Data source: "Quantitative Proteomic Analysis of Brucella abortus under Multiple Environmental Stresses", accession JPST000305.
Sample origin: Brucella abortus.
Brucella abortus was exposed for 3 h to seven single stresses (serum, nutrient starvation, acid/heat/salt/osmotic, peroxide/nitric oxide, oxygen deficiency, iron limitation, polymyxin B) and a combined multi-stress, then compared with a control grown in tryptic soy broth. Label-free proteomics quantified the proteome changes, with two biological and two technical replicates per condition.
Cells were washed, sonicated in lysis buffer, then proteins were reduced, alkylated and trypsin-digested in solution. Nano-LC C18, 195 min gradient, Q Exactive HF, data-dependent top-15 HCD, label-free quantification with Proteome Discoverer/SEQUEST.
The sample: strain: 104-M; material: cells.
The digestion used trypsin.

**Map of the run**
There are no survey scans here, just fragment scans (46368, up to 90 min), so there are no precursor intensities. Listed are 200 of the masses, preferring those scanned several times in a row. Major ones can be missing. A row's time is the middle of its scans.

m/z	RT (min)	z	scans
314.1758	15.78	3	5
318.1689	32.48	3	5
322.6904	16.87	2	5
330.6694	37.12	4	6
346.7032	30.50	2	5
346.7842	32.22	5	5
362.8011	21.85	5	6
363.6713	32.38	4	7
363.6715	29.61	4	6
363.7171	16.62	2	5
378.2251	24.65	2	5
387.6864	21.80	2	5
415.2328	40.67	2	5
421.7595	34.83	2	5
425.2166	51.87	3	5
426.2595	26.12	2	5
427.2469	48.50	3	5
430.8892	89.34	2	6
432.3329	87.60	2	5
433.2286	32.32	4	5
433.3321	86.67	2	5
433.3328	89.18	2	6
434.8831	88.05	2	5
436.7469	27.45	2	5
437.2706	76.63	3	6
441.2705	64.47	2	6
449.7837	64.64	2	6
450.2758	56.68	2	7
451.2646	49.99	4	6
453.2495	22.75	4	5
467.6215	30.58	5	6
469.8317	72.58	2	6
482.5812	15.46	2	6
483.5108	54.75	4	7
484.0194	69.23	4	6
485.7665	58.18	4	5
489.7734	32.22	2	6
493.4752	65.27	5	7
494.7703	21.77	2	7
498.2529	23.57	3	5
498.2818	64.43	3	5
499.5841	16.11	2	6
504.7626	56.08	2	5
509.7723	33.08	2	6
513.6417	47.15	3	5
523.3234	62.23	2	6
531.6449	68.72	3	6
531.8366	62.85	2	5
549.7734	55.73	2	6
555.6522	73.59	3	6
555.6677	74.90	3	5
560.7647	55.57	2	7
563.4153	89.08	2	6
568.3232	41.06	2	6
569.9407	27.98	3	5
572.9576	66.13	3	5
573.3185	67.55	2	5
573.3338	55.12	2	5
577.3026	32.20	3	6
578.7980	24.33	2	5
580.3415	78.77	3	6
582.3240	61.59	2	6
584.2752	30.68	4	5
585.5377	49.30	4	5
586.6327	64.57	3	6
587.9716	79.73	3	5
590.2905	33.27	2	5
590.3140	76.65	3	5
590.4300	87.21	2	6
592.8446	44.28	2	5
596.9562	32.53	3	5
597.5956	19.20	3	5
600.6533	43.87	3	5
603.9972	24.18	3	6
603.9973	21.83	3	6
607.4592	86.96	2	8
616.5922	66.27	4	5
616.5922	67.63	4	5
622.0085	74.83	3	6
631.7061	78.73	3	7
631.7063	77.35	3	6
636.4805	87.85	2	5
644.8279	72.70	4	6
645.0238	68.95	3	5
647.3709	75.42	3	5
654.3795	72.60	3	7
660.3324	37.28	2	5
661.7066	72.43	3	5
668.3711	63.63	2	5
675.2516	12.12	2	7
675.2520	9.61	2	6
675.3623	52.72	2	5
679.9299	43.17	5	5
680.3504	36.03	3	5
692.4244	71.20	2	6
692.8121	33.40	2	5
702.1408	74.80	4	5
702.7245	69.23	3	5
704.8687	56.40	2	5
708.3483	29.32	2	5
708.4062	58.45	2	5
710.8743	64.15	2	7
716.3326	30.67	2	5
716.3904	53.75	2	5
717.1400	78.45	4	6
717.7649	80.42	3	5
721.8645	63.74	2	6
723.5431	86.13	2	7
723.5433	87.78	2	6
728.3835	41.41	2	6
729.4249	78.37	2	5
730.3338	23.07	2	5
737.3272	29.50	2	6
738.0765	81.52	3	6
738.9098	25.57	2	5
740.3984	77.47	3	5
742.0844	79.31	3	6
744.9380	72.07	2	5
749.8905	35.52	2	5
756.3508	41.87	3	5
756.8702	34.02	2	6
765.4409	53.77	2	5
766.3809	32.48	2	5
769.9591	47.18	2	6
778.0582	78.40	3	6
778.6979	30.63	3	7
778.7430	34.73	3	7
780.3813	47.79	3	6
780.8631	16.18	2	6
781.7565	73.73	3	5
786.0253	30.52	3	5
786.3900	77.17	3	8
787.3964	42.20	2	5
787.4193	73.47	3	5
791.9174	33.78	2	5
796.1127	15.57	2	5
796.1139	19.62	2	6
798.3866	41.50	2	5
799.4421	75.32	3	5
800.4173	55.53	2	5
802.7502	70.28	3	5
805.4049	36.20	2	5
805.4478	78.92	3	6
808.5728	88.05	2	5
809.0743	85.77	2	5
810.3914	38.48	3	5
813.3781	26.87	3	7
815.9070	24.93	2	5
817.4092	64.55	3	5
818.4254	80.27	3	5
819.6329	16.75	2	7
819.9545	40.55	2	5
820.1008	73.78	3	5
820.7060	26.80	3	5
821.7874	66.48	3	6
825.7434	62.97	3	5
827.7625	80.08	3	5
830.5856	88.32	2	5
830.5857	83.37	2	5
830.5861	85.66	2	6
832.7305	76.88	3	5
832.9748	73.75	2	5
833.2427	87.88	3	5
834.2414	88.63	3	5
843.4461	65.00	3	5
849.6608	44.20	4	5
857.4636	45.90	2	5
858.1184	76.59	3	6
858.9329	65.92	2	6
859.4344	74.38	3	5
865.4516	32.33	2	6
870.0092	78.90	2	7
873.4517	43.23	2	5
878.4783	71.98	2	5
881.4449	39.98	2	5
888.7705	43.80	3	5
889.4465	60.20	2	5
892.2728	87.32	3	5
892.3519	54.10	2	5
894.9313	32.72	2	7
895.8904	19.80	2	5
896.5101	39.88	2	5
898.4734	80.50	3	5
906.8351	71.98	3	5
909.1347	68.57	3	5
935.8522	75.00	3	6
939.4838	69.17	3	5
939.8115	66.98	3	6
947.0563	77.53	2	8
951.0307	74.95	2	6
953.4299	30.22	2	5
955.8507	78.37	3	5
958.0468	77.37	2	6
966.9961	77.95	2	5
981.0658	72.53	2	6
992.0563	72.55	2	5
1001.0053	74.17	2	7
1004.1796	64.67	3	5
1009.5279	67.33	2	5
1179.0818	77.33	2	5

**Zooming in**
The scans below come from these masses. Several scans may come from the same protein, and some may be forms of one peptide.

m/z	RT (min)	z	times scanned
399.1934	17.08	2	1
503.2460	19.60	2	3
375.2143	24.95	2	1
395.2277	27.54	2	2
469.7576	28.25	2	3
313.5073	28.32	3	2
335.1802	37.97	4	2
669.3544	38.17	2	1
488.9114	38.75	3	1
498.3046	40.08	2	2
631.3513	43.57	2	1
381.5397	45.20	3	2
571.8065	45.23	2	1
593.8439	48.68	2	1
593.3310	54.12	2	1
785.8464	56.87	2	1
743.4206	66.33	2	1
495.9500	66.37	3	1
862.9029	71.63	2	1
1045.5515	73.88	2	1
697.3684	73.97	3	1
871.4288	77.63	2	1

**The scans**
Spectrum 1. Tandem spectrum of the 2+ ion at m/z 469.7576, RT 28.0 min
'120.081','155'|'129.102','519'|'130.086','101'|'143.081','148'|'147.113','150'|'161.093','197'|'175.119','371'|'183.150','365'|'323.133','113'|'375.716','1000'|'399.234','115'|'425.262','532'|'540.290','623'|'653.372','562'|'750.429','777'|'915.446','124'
Peaks accounted for:
y1 +R 175.119
y3 +HI 425.262
y4 +D 540.290
y5 +L 653.372
y6 +P 750.429
y6^2+ 375.716
a2 161.093
Putative peptide: STPLDHIR
Confidence in the match: 0.99
Alternative assignments: -
Protein: Elongation factor 4 (lepA, Q576S5)

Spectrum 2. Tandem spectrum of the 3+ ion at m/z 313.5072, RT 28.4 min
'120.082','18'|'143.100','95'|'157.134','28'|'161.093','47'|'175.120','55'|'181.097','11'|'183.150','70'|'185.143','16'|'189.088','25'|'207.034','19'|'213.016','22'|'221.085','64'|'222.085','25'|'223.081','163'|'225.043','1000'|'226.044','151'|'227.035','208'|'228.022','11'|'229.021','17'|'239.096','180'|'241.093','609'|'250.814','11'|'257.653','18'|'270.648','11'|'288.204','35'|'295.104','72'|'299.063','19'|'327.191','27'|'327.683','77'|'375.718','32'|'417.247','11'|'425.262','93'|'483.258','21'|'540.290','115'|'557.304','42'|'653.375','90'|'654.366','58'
The same neutral mass as scan 1, at another charge and at about the same time. The peaks in common include that scan's y1, y3, y4, y5 and y6^2+.
Peaks accounted for:
y1 +R 175.120
y2 +I 288.204
y3 +H 425.262
y4 +D 540.290
y4^2+ 270.648
y5 +L 653.375
y5^2+ 327.191
y6^2+ +P 375.718
y6^3+ 250.814
b2 +ST 189.088
a2 161.093
Putative peptide: STPLDHIR
Confidence in the match: 0.90
Alternative assignments: -
Protein: Elongation factor 4 (lepA, Q576S5)

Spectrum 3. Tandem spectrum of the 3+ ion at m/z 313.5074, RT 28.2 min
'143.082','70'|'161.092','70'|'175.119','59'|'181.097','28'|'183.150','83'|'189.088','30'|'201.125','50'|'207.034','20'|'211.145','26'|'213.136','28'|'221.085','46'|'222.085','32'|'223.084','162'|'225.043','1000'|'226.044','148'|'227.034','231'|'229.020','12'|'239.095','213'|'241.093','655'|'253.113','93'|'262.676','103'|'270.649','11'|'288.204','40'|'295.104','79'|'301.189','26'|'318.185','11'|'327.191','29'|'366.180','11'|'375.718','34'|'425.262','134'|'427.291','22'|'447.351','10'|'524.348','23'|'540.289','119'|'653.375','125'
The same neutral mass as scan 1, in a different charge state and at about the same time. Shared peaks include that scan's y1, y3, y4, y5 and y6^2+.
Peaks accounted for:
y1 +R 175.119
y2 +I 288.204
y3 +H 425.262
y3^2+ 213.136
y4 +D 540.289
y4^2+ 270.649
y5 +L 653.375
y5^2+ 327.191
y6^2+ +P 375.718
b2 +ST 189.088
y5-H2O^2+ 318.185
a2 161.092
Putative peptide: STPLDHIR
Confidence in the match: 0.99
Alternative assignments: -
Protein: Elongation factor 4 (lepA, Q576S5)

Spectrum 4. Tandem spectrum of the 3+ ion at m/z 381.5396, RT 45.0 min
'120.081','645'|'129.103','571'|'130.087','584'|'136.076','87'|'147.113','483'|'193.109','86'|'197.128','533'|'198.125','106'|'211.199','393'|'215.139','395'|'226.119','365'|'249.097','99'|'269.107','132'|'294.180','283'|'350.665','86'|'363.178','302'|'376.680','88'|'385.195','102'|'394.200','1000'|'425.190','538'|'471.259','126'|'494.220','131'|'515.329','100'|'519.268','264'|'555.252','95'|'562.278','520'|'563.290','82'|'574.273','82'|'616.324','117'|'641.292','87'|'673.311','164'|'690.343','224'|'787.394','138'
Peaks accounted for:
y1 +K 147.113
y2 +F 294.180
y4 +HM 562.278
y5 +Q 690.343
y6 +P 787.394
y6^2+ 394.200
y1-H2O 129.103
y1-NH3 130.087
y5-NH3 673.311
a2 215.139
internal PQ-CO 198.125
internal PQ 226.119
internal HM 269.107
internal PQH 363.178
internal PQHM 494.220
imm(F) 120.081
Putative peptide: ELIPQHMFK
Confidence in the match: 0.99
Alternative assignments: -
Protein: Elongation factor 4 (lepA, Q576S5)

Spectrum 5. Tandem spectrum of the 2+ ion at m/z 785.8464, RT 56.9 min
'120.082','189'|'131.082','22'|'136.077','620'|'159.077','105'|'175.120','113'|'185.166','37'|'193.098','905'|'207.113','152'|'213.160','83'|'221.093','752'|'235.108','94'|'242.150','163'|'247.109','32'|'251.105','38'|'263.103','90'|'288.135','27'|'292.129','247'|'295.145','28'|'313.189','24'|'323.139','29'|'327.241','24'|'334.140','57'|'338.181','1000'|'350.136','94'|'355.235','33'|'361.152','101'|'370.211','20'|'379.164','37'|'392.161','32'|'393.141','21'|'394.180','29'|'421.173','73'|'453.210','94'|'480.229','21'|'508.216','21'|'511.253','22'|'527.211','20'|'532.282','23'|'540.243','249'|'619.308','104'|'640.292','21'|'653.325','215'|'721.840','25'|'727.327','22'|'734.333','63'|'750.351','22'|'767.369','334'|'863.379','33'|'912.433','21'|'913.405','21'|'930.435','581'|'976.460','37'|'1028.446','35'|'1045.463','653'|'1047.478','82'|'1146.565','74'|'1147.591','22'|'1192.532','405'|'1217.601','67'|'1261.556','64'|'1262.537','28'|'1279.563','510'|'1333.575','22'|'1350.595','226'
Peaks accounted for:
y1 +R 175.120
y2 +Y 338.181
y3 +D 453.210
y4 +S 540.243
y5 +L 653.325
y6 +N 767.369
y7 +Y 930.435
y8 +D 1045.463
y9 +F 1192.532
y10 +S 1279.563
y10^2+ 640.292
y11 +A 1350.595
b2 +GY 221.093
b3 +A 292.129
b4 +S 379.164
y6-NH3 750.351
y7-H2O 912.433
y7-NH3 913.405
y8-NH3 1028.446
y10-H2O 1261.556
y10-NH3 1262.537
y11-NH3 1333.575
b4-H2O 361.152
b5-H2O 508.216
a2 193.098
internal AS-CO 131.082
internal AS 159.077
internal YA-CO 207.113
internal YA 235.108
internal FD 263.103
internal SFD 350.136
internal DYN 393.141
internal ASFD 421.173
imm(F) 120.082
imm(Y) 136.077
Putative peptide: GYASFDYNLSDYR
Confidence in the match: 0.99
Alternative assignments: -
Protein: Elongation factor 4 (lepA, Q576S5)

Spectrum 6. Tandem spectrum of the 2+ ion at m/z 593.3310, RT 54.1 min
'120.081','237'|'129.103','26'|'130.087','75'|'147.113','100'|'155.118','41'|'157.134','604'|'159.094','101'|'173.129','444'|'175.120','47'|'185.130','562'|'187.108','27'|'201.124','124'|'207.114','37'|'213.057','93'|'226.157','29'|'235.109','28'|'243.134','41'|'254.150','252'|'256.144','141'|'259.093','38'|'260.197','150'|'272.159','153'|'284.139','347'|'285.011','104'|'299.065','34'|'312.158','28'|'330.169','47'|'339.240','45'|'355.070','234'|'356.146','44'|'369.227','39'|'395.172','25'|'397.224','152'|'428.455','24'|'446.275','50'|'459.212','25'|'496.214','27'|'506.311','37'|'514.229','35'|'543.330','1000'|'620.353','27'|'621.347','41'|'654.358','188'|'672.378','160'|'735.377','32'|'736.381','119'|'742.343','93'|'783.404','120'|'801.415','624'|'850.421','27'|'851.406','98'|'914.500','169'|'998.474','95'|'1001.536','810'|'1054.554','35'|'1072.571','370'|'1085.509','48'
Peaks accounted for:
y1 +K 147.113
y2 +I 260.197
y3 +W 446.275
y4 +P 543.330
y5 +E 672.378
y6 +E 801.415
y7 +I 914.500
y8 +S 1001.536
y9 +A 1072.571
b2 +IA 185.130
b3 +S 272.159
y1-H2O 129.103
y1-NH3 130.087
y5-H2O 654.358
y6-H2O 783.404
y9-H2O 1054.554
b3-H2O 254.150
a2 157.134
internal SI-CO 173.129
internal SI 201.124
internal IE 243.134
internal PW-CO 256.144
internal EE 259.093
internal PW 284.139
internal SIE-H2O 312.158
internal SIE 330.169
internal EEP 356.146
internal PWI 397.224
internal SIEE 459.212
imm(W) 159.094
Putative peptide: IASIEEPWIK
Confidence in the match: 0.99
Alternative assignments: -
Protein: Elongation factor 4 (lepA, Q576S5)

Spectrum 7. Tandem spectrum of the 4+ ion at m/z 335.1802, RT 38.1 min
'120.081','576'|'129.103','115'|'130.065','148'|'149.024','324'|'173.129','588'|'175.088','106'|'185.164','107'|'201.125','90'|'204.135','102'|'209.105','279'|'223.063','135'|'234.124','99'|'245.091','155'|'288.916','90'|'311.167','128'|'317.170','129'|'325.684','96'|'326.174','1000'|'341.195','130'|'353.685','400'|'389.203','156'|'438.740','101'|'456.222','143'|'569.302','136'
Peaks accounted for:
y2 +GK 204.135
y3 +H 341.195
y4 +D 456.222
y5 +I 569.302
y6^2+ +H 353.685
y7^2+ +A 389.203
y8^2+ +V 438.740
y1-H2O 129.103
b2-NH3 245.091
a2 234.124
imm(F) 120.081
Putative peptide: NFSIVAHIDHGK
Confidence in the match: 0.99
Alternative assignments: -
Protein: Elongation factor 4 (lepA, Q576S5)

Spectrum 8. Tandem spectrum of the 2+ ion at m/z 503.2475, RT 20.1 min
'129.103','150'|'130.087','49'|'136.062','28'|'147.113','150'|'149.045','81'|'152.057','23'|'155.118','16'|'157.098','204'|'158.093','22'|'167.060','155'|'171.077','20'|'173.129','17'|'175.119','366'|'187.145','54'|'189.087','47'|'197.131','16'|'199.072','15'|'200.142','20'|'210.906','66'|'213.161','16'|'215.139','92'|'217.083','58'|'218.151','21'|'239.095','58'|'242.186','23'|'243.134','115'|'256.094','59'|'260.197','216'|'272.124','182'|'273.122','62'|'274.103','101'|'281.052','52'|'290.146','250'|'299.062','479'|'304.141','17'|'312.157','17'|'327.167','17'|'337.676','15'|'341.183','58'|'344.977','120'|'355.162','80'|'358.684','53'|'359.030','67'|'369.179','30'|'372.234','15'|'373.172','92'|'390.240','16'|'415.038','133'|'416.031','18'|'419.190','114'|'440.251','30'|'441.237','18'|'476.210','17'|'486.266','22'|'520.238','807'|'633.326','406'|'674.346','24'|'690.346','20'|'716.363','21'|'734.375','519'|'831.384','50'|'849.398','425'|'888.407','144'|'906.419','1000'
Peaks accounted for:
y1 +R 175.119
y2 +D 290.146
y3 +E 419.190
y4 +T 520.238
y5 +I 633.326
y6 +T 734.375
y7 +D 849.398
y8 +G 906.419
b2 +VG 157.098
b3 +D 272.124
b4 +T 373.172
b8 831.384
y1-NH3 158.093
y2-NH3 273.122
y6-H2O 716.363
y6-H2O^2+ 358.684
y8-H2O 888.407
b4-H2O 355.162
a2 129.103
internal TI-CO 187.145
internal DT-CO 189.087
internal TI-H2O 197.131
internal DT-H2O 199.072
internal TI 215.139
internal DT 217.083
internal GDT-H2O 256.094
internal GDT 274.103
Putative peptide: VGDTITEDR
Confidence in the match: 0.99
Alternative assignments: -
Protein: Elongation factor 4 (lepA, Q576S5)

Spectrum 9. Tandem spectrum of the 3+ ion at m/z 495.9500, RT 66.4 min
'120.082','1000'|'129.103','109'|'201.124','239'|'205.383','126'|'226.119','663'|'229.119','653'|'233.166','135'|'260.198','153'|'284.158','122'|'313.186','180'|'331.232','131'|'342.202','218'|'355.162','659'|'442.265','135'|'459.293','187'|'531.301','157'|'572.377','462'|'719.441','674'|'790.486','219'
Peaks accounted for:
y2 +LK 260.198
y3 +A 331.232
y4 +Q 459.293
y5 +I 572.377
y6 +F 719.441
y7 +A 790.486
b2 +VE 229.119
b3 +I 342.202
y1-H2O 129.103
y4-NH3 442.265
a2 201.124
internal PQ 226.119
internal IQA 313.186
internal PQE 355.162
imm(F) 120.082
Putative peptide: VEIPQEAFIQALK
Confidence in the match: 0.99
Alternative assignments: -
Protein: Elongation factor 4 (lepA, Q576S5)

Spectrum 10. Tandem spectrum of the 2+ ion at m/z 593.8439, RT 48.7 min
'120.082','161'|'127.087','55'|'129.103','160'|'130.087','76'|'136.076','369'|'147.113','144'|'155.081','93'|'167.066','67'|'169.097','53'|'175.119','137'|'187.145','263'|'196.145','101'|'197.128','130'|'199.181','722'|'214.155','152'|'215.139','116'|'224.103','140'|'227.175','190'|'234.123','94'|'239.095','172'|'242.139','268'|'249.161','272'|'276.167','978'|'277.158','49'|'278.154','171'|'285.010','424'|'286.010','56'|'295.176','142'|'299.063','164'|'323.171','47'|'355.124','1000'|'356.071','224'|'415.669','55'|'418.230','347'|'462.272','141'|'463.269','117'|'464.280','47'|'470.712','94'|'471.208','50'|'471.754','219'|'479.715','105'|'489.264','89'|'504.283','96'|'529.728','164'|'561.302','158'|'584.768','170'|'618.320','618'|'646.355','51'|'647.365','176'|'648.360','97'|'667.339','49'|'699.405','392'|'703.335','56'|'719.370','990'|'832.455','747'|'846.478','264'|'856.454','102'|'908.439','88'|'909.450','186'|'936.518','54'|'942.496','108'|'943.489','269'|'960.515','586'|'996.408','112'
Peaks accounted for:
y1 +R 175.119
y2 +T 276.167
y4 +LD 504.283
y5 +G 561.302
y6 +G 618.320
y7 +T 719.370
y8 +L 832.455
y9 +Q 960.515
b2 +LI 227.175
y9-H2O 942.496
y9-NH3 943.489
y9-H2O^2+ 471.754
a2 199.181
internal LT-CO 187.145
internal LT-H2O 197.128
internal LT 215.139
Putative peptide: LIQLTGGLDTR
Confidence in the match: 0.99
Alternative assignments: -
Protein: Elongation factor 4 (lepA, Q576S5)

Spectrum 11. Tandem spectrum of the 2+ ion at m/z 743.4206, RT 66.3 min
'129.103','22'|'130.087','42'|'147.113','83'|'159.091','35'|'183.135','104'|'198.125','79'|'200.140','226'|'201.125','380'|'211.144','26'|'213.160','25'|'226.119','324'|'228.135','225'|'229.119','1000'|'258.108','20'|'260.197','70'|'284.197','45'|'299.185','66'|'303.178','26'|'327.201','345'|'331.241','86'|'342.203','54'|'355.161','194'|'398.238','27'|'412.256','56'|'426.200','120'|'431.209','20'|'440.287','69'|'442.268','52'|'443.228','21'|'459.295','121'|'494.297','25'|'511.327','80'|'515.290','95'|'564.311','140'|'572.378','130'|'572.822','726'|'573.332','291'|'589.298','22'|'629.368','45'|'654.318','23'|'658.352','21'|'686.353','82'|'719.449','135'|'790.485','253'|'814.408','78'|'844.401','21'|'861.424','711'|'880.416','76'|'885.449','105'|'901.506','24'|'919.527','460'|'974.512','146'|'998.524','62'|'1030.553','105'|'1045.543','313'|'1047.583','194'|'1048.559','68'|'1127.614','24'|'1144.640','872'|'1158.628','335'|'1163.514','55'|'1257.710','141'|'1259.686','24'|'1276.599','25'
Same neutral mass as scan 9, at another charge and at about the same time. Recurring here: scan 9's b2, b3, y2, y4, y5, y6 and y7.
Peaks accounted for:
y1 +K 147.113
y2 +L 260.197
y4 +QA 459.295
y5 +I 572.378
y6 +F 719.449
y7 +A 790.485
y8 +E 919.527
y9 +Q 1047.583
y10 +P 1144.640
y10^2+ 572.822
y11^2+ +I 629.368
b2 +VE 229.119
b3 +I 342.203
y1-H2O 129.103
y1-NH3 130.087
y4-NH3 442.268
y9-NH3 1030.553
y9-H2O^2+ 515.290
y10-NH3 1127.614
y10-NH3^2+ 564.311
a2 201.125
internal PQ-CO 198.125
internal IP 211.144
internal PQ 226.119
internal QE 258.108
internal PQE 355.161
internal PQEA 426.200
internal PQEAFI 686.353
Putative peptide: VEIPQEAFIQALK
Confidence in the match: 0.99
Alternative assignments: -
Protein: Elongation factor 4 (lepA, Q576S5)

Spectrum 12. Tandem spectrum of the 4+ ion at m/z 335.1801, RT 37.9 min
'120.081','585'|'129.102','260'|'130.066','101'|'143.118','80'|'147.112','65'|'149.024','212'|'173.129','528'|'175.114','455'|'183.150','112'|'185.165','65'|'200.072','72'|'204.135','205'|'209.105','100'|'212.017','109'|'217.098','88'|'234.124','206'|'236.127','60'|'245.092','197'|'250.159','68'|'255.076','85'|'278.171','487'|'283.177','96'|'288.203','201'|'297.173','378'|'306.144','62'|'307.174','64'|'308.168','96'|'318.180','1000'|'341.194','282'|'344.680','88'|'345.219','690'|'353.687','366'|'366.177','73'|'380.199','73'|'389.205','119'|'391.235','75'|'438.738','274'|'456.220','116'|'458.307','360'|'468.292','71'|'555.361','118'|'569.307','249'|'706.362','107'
Same precursor as scan 7 and at about the same time. Shared peaks include that scan's y2, y3, y4, y5, y6^2+, y7^2+ and y8^2+.
Peaks accounted for:
y1 +K 147.112
y2 +G 204.135
y3 +H 341.194
y4 +D 456.220
y5 +I 569.307
y6 +H 706.362
y6^2+ 353.687
y6^3+ 236.127
y7^2+ +A 389.205
y8^2+ +V 438.738
y1-H2O 129.102
y6-H2O^2+ 344.680
y7-H2O^2+ 380.199
b2-NH3 245.092
a2 234.124
internal HID 366.177
imm(F) 120.081
Putative peptide: NFSIVAHIDHGK
Confidence in the match: 0.99
Alternative assignments: -
Protein: Elongation factor 4 (lepA, Q576S5)

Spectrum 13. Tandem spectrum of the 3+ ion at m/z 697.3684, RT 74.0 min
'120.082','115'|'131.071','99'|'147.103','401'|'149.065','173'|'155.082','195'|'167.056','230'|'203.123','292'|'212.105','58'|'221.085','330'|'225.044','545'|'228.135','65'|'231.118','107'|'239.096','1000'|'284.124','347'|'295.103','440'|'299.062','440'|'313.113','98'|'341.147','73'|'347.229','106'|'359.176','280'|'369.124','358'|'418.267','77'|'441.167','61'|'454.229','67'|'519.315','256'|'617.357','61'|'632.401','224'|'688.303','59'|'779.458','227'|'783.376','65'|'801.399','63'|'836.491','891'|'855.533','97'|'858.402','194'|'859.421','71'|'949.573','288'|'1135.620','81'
Peaks accounted for:
y3 +SIK 347.229
y4 +A 418.267
y5 +T 519.315
y6 +I 632.401
y7 +F 779.458
y8 +G 836.491
y9 +L 949.573
y11 +GE 1135.620
b2 +MV 231.118
b3 +Q 359.176
b6 +VDD 688.303
b8 +LG 858.402
b7-H2O 783.376
a2 203.123
internal GPG 212.105
internal PGE 284.124
internal GPGE 341.147
internal PGELG 454.229
imm(F) 120.082
Putative peptide: MVQVDDLGPGELGFITASIK
Confidence in the match: 0.99
Alternative assignments: -
Protein: Elongation factor 4 (lepA, Q576S5)

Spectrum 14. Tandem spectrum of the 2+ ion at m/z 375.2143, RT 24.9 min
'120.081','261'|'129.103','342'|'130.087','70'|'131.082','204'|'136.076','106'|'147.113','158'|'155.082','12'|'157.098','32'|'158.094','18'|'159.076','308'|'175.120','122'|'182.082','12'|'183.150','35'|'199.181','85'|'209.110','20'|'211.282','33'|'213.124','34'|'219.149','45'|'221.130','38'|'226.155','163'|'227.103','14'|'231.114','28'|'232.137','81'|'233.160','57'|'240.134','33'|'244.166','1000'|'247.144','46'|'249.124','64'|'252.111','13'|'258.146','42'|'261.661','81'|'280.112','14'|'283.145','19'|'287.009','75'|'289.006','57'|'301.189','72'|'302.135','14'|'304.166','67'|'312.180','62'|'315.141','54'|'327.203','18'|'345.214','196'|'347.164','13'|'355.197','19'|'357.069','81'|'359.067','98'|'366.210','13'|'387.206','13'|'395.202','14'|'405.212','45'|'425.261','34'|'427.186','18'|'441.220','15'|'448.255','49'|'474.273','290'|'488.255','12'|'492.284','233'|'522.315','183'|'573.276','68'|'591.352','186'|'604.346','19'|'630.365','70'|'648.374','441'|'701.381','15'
Peaks accounted for:
y1 +K 147.113
y2 +P 244.166
y3 +T 345.214
y4 +F 492.284
y5 +V 591.352
y6 +G 648.374
b2 +TG 159.076
b3 +V 258.146
b4 +F 405.212
y1-H2O 129.103
y1-NH3 130.087
y2-H2O 226.155
y3-H2O 327.203
y4-H2O 474.273
y6-H2O 630.365
b3-H2O 240.134
b4-H2O 387.206
b5-H2O 488.255
a2 131.082
prec-H2O^2+ 366.210
internal GV 157.098
internal VF-CO 219.149
internal FT-CO 221.130
internal FT-H2O 231.114
internal VF 247.144
internal FT 249.124
internal GVF 304.166
imm(F) 120.081
Putative peptide: TGVFTPK
Confidence in the match: 0.99
Alternative assignments: -
Protein: Elongation factor 4 (lepA, Q576S5)

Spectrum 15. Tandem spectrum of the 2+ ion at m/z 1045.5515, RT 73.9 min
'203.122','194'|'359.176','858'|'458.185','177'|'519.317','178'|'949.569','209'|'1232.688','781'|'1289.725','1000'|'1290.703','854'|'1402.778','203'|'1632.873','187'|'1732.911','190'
Same neutral mass as scan 13, at another charge and at about the same time. The peaks in common include that scan's b3, y5 and y9.
Peaks accounted for:
y5 519.317
y9 949.569
y12 +PGE 1232.688
y13 +G 1289.725
y14 +L 1402.778
y16 +DD 1632.873
b3 +MVQ 359.176
a2 203.122
Putative peptide: MVQVDDLGPGELGFITASIK
Confidence in the match: 0.90
Alternative assignments: -
Protein: Elongation factor 4 (lepA, Q576S5)

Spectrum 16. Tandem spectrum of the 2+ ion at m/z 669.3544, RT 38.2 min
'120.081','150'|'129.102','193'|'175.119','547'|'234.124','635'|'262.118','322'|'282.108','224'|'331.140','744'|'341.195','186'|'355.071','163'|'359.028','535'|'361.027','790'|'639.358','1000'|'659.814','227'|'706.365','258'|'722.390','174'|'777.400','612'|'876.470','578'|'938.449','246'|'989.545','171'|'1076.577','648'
Peaks accounted for:
y3 +HGK 341.195
y6 +HID 706.365
y7 +A 777.400
y8 +V 876.470
y9 +I 989.545
y10 +S 1076.577
b2 +NF 262.118
y1-H2O 129.102
b3-H2O 331.140
a2 234.124
imm(F) 120.081
Putative peptide: NFSIVAHIDHGK
Confidence in the match: 0.99
Alternative assignments: -
Protein: Elongation factor 4 (lepA, Q576S5)

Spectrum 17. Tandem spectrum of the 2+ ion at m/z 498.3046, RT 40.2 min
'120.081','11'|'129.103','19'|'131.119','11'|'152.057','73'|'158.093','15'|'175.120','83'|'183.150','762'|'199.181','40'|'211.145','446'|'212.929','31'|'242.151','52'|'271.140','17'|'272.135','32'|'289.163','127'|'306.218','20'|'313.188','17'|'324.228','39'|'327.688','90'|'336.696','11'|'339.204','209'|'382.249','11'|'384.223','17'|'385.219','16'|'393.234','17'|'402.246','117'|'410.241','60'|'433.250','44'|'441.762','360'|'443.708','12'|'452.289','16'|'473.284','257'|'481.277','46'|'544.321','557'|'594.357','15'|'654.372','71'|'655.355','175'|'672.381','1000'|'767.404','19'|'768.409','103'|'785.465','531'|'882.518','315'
Peaks accounted for:
y1 +R 175.120
y3 +GG 289.163
y4 +I 402.246
y5 +A 473.284
y6 +A 544.321
y7 +Q 672.381
y7^2+ 336.696
y8 +I 785.465
y8^2+ 393.234
y9 +P 882.518
y9^2+ 441.762
b2 +IP 211.145
b3 +I 324.228
b4 +Q 452.289
b6 +AA 594.357
y1-NH3 158.093
y3-NH3 272.135
y4-NH3 385.219
y7-NH3 655.355
y9-NH3^2+ 433.250
b3-H2O 306.218
a2 183.150
internal IQ 242.151
internal QAA 271.140
internal IQA 313.188
internal PIQ 339.204
internal IQAA 384.223
internal PIQA 410.241
internal PIQAA 481.277
Putative peptide: IPIQAAIGGR
Confidence in the match: 0.99
Alternative assignments: -
Protein: Elongation factor 4 (lepA, Q576S5)

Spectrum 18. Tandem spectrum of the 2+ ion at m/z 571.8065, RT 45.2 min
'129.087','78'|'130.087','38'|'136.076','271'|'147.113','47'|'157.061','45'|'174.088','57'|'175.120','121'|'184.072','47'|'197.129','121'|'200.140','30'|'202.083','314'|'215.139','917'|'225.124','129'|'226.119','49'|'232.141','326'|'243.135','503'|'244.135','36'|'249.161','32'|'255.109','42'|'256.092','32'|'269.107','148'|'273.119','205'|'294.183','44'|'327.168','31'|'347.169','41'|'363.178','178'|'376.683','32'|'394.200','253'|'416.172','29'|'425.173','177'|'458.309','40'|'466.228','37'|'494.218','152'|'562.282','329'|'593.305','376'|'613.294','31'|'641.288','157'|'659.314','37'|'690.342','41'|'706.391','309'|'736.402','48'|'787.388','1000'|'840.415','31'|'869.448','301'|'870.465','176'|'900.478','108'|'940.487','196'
The same neutral mass as scan 4, at another charge and at about the same time. Recurring here: scan 4's y1, y2, y4, y5, y6 and y6^2+.
Peaks accounted for:
y1 +K 147.113
y2 +F 294.183
y4 +HM 562.282
y5 +Q 690.342
y6 +P 787.388
y6^2+ 394.200
y7 +I 900.478
b2 +EL 243.135
y1-NH3 130.087
b2-H2O 225.124
a2 215.139
internal PQ 226.119
internal HM 269.107
internal PQH 363.178
internal PQHM 494.218
internal PQHMF 641.288
Putative peptide: ELIPQHMFK
Confidence in the match: 0.99
Alternative assignments: -
Protein: Elongation factor 4 (lepA, Q576S5)
Probable second peptide in the scan: NSAYIFVDGR (2+), giving y1 175.120, b2 202.083, y2 232.141, b3 273.119, y3 347.169, y5 593.305, y6 706.391, y7 869.448, y8 940.487

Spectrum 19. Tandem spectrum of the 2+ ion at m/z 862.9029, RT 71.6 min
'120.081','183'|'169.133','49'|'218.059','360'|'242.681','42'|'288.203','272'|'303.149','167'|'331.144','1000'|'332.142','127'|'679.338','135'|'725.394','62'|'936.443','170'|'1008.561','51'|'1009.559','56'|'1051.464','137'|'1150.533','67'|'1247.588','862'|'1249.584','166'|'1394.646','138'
Peaks accounted for:
y2 +LR 288.203
y5 +FED 679.338
y8 +AAD 936.443
y9 +D 1051.464
y10 +V 1150.533
y11 +P 1247.588
y12 +F 1394.646
b2 +C(+57.02)G 218.059
b3 +L 331.144
a3 303.149
imm(F) 120.081
Putative peptide: C(+57.02)GLFPVDAADFEDLR
Confidence in the match: 0.99
Alternative assignments: -
Protein: Elongation factor 4 (lepA, Q576S5)

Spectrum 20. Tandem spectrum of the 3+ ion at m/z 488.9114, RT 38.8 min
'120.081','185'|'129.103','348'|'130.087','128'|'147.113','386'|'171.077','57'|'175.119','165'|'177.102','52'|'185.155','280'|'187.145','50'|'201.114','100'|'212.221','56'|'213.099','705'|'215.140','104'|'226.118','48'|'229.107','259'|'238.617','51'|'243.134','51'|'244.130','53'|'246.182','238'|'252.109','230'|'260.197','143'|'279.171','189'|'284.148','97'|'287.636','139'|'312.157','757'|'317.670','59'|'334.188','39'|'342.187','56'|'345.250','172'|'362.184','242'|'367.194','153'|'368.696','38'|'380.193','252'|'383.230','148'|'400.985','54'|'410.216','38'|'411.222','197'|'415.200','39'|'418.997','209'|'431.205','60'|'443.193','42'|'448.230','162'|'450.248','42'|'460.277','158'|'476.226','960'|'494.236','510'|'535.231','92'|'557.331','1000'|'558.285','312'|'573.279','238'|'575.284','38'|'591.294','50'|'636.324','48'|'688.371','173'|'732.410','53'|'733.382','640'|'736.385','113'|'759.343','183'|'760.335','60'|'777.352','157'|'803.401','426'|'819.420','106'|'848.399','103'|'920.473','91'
Peaks accounted for:
y1 +K 147.113
y2 +V 246.182
y3 +V 345.250
y4 +D 460.277
y5 +P 557.331
y5^2+ 279.171
y6 +M 688.371
y7 +D 803.401
b2 +EL 243.134
b3 +H 380.193
b4 +N 494.236
b5 +P 591.294
b7 +AD 777.352
y1-H2O 129.103
y1-NH3 130.087
b3-H2O 362.184
b4-H2O 476.226
b4-H2O^2+ 238.617
b5-H2O 573.279
b5-NH3^2+ 287.636
b7-H2O 759.343
a2 215.140
internal HN 252.109
internal PDV 312.157
internal PDVV 411.222
internal MPDV 443.193
Putative peptide: ELHNPADMPDVVK
Confidence in the match: 0.99
Alternative assignments: -
Protein: Elongation factor 4 (lepA, Q576S5)

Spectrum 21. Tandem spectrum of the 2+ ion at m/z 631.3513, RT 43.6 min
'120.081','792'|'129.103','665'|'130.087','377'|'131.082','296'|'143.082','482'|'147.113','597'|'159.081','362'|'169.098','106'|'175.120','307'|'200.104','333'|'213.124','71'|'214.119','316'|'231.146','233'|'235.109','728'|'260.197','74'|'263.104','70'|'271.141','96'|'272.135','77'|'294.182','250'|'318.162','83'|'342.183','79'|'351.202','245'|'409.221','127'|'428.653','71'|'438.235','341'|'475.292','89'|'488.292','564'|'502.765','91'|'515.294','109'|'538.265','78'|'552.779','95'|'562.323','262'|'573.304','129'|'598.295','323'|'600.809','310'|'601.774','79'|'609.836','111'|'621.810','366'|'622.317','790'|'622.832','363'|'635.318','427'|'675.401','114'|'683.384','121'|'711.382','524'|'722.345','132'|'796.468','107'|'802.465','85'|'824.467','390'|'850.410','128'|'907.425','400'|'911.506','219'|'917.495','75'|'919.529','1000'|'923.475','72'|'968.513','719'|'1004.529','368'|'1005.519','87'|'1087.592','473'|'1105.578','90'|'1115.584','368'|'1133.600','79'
Peaks accounted for:
y1 +K 147.113
y2 +F 294.182
y3 +G 351.202
y4 +S 438.235
y10 1105.578
b5 598.295
b6 +I 711.382
b7 +L 824.467
b8 +S 911.506
b9 +G 968.513
b10 +F 1115.584
y1-H2O 129.103
y1-NH3 130.087
y10-H2O 1087.592
a6 683.384
a7 796.468
prec-NH3^2+ 622.832
imm(F) 120.081
Putative peptide: RPTENILSGFK
Confidence in the match: 0.99
Alternative assignments: -
Protein: Elongation factor 4 (lepA, Q576S5)

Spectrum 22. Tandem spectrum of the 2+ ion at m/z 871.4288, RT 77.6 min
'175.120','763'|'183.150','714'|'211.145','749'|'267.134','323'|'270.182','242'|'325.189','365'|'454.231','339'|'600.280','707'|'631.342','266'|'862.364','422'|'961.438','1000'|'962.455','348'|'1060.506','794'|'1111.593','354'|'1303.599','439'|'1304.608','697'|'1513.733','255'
Peaks accounted for:
y1 +R 175.120
y4 +FYD 600.280
y6 +FD 862.364
y7 +V 961.438
y8 +V 1060.506
y10 +NE 1303.599
y12 +PL 1513.733
internal LP-CO 183.150
internal LP 211.145
internal PLN 325.189
internal PLNE 454.231
y10 iso1 1304.608
Putative peptide: DLPLNEVVFDFYDR
Confidence in the match: 0.99
Alternative assignments: -
Protein: Elongation factor 4 (lepA, Q576S5)

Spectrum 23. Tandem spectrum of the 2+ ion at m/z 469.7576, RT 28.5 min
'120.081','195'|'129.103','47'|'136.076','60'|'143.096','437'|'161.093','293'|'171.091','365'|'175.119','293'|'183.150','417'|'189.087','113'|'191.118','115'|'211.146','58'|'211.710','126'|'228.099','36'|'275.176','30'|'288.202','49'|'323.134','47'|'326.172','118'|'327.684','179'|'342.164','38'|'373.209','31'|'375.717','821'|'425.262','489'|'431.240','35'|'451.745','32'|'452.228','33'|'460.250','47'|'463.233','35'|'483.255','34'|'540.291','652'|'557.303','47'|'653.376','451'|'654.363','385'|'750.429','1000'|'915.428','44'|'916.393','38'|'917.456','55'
The same precursor as scan 1 and at about the same time. Recurring here: scan 1's y1, y3, y4, y5, y6 and y6^2+.
Peaks accounted for:
y1 +R 175.119
y2 +I 288.202
y3 +H 425.262
y4 +D 540.291
y5 +L 653.376
y6 +P 750.429
y6^2+ 375.717
b2 +ST 189.087
a2 161.093
internal PL-CO 183.150
internal PL 211.146
internal PLD 326.172
internal PLDH 463.233
Putative peptide: STPLDHIR
Confidence in the match: 0.99
Alternative assignments: -
Protein: Elongation factor 4 (lepA, Q576S5)

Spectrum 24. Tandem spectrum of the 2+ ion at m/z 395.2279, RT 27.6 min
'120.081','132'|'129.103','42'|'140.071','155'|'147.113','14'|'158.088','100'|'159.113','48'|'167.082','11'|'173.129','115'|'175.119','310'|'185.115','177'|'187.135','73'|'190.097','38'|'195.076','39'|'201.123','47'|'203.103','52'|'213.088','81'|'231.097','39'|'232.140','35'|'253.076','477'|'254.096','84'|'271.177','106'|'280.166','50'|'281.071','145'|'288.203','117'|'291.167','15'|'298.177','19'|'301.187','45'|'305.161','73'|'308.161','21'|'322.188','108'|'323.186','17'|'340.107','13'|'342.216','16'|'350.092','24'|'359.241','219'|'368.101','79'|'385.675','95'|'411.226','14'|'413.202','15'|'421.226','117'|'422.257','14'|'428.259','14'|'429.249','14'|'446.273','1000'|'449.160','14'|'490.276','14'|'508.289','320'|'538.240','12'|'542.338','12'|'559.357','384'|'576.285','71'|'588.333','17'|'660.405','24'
Peaks accounted for:
y1 +R 175.119
y2 +L 288.203
y3 +A 359.241
y4 +S 446.273
y5 +I 559.357
y6 +T 660.405
b2 +ET 231.097
y2-NH3 271.177
y3-NH3 342.216
y4-H2O 428.259
y4-NH3 429.249
b2-H2O 213.088
b4-H2O 413.202
a2 203.103
internal IS-CO 173.129
internal IS 201.123
Putative peptide: ETISALR
Confidence in the match: 0.99
Alternative assignments: -
Protein: Elongation factor 4 (lepA, Q576S5)

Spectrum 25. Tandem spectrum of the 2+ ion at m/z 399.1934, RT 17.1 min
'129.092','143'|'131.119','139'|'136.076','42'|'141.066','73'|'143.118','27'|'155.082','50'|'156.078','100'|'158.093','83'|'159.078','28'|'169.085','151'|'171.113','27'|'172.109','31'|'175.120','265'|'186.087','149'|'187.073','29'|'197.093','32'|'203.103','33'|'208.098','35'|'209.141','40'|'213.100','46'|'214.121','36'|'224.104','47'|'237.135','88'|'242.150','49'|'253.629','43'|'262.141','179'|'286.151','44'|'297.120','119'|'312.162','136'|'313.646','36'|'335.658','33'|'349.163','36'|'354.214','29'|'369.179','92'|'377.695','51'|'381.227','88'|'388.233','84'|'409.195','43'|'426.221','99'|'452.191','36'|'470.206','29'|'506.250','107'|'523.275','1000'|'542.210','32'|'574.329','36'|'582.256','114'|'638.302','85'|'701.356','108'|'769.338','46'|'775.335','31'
Peaks accounted for: no assignments
Putative peptide: none found

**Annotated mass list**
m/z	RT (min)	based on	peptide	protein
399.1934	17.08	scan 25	not assigned	-
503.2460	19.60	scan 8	VGDTITEDR	lepA
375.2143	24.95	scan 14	TGVFTPK	lepA
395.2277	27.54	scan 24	ETISALR	lepA
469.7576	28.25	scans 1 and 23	STPLDHIR	lepA
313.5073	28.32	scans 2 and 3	STPLDHIR	lepA
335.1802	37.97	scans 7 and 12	NFSIVAHIDHGK	lepA
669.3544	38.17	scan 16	NFSIVAHIDHGK	lepA
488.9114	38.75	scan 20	ELHNPADMPDVVK	lepA
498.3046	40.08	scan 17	IPIQAAIGGR	lepA
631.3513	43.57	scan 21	RPTENILSGFK	lepA
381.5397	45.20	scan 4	ELIPQHMFK	lepA
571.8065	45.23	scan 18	ELIPQHMFK	lepA
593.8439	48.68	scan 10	LIQLTGGLDTR	lepA
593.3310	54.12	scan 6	IASIEEPWIK	lepA
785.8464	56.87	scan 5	GYASFDYNLSDYR	lepA
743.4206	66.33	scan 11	VEIPQEAFIQALK	lepA
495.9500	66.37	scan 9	VEIPQEAFIQALK	lepA
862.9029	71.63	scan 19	C(+57.02)GLFPVDAADFEDLR	lepA
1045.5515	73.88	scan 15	MVQVDDLGPGELGFITASIK	lepA
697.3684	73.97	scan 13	MVQVDDLGPGELGFITASIK	lepA
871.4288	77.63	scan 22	DLPLNEVVFDFYDR	lepA

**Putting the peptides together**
- Scans 1, 2, 3, 4, 5, 6, 7, 8, 9, 10, 11, 12, 13, 14, 15, 16, 17, 18, 19, 20, 21, 22, 23 and 24: 16 peptides of Elongation factor 4 (lepA, Q576S5). These scans cover residues 2-21, 28-38, 242-268, 275-294, 302-316, 388-410, 449-462, 469-481, 522-540, 545-551 and 586-598 of its 602 residues.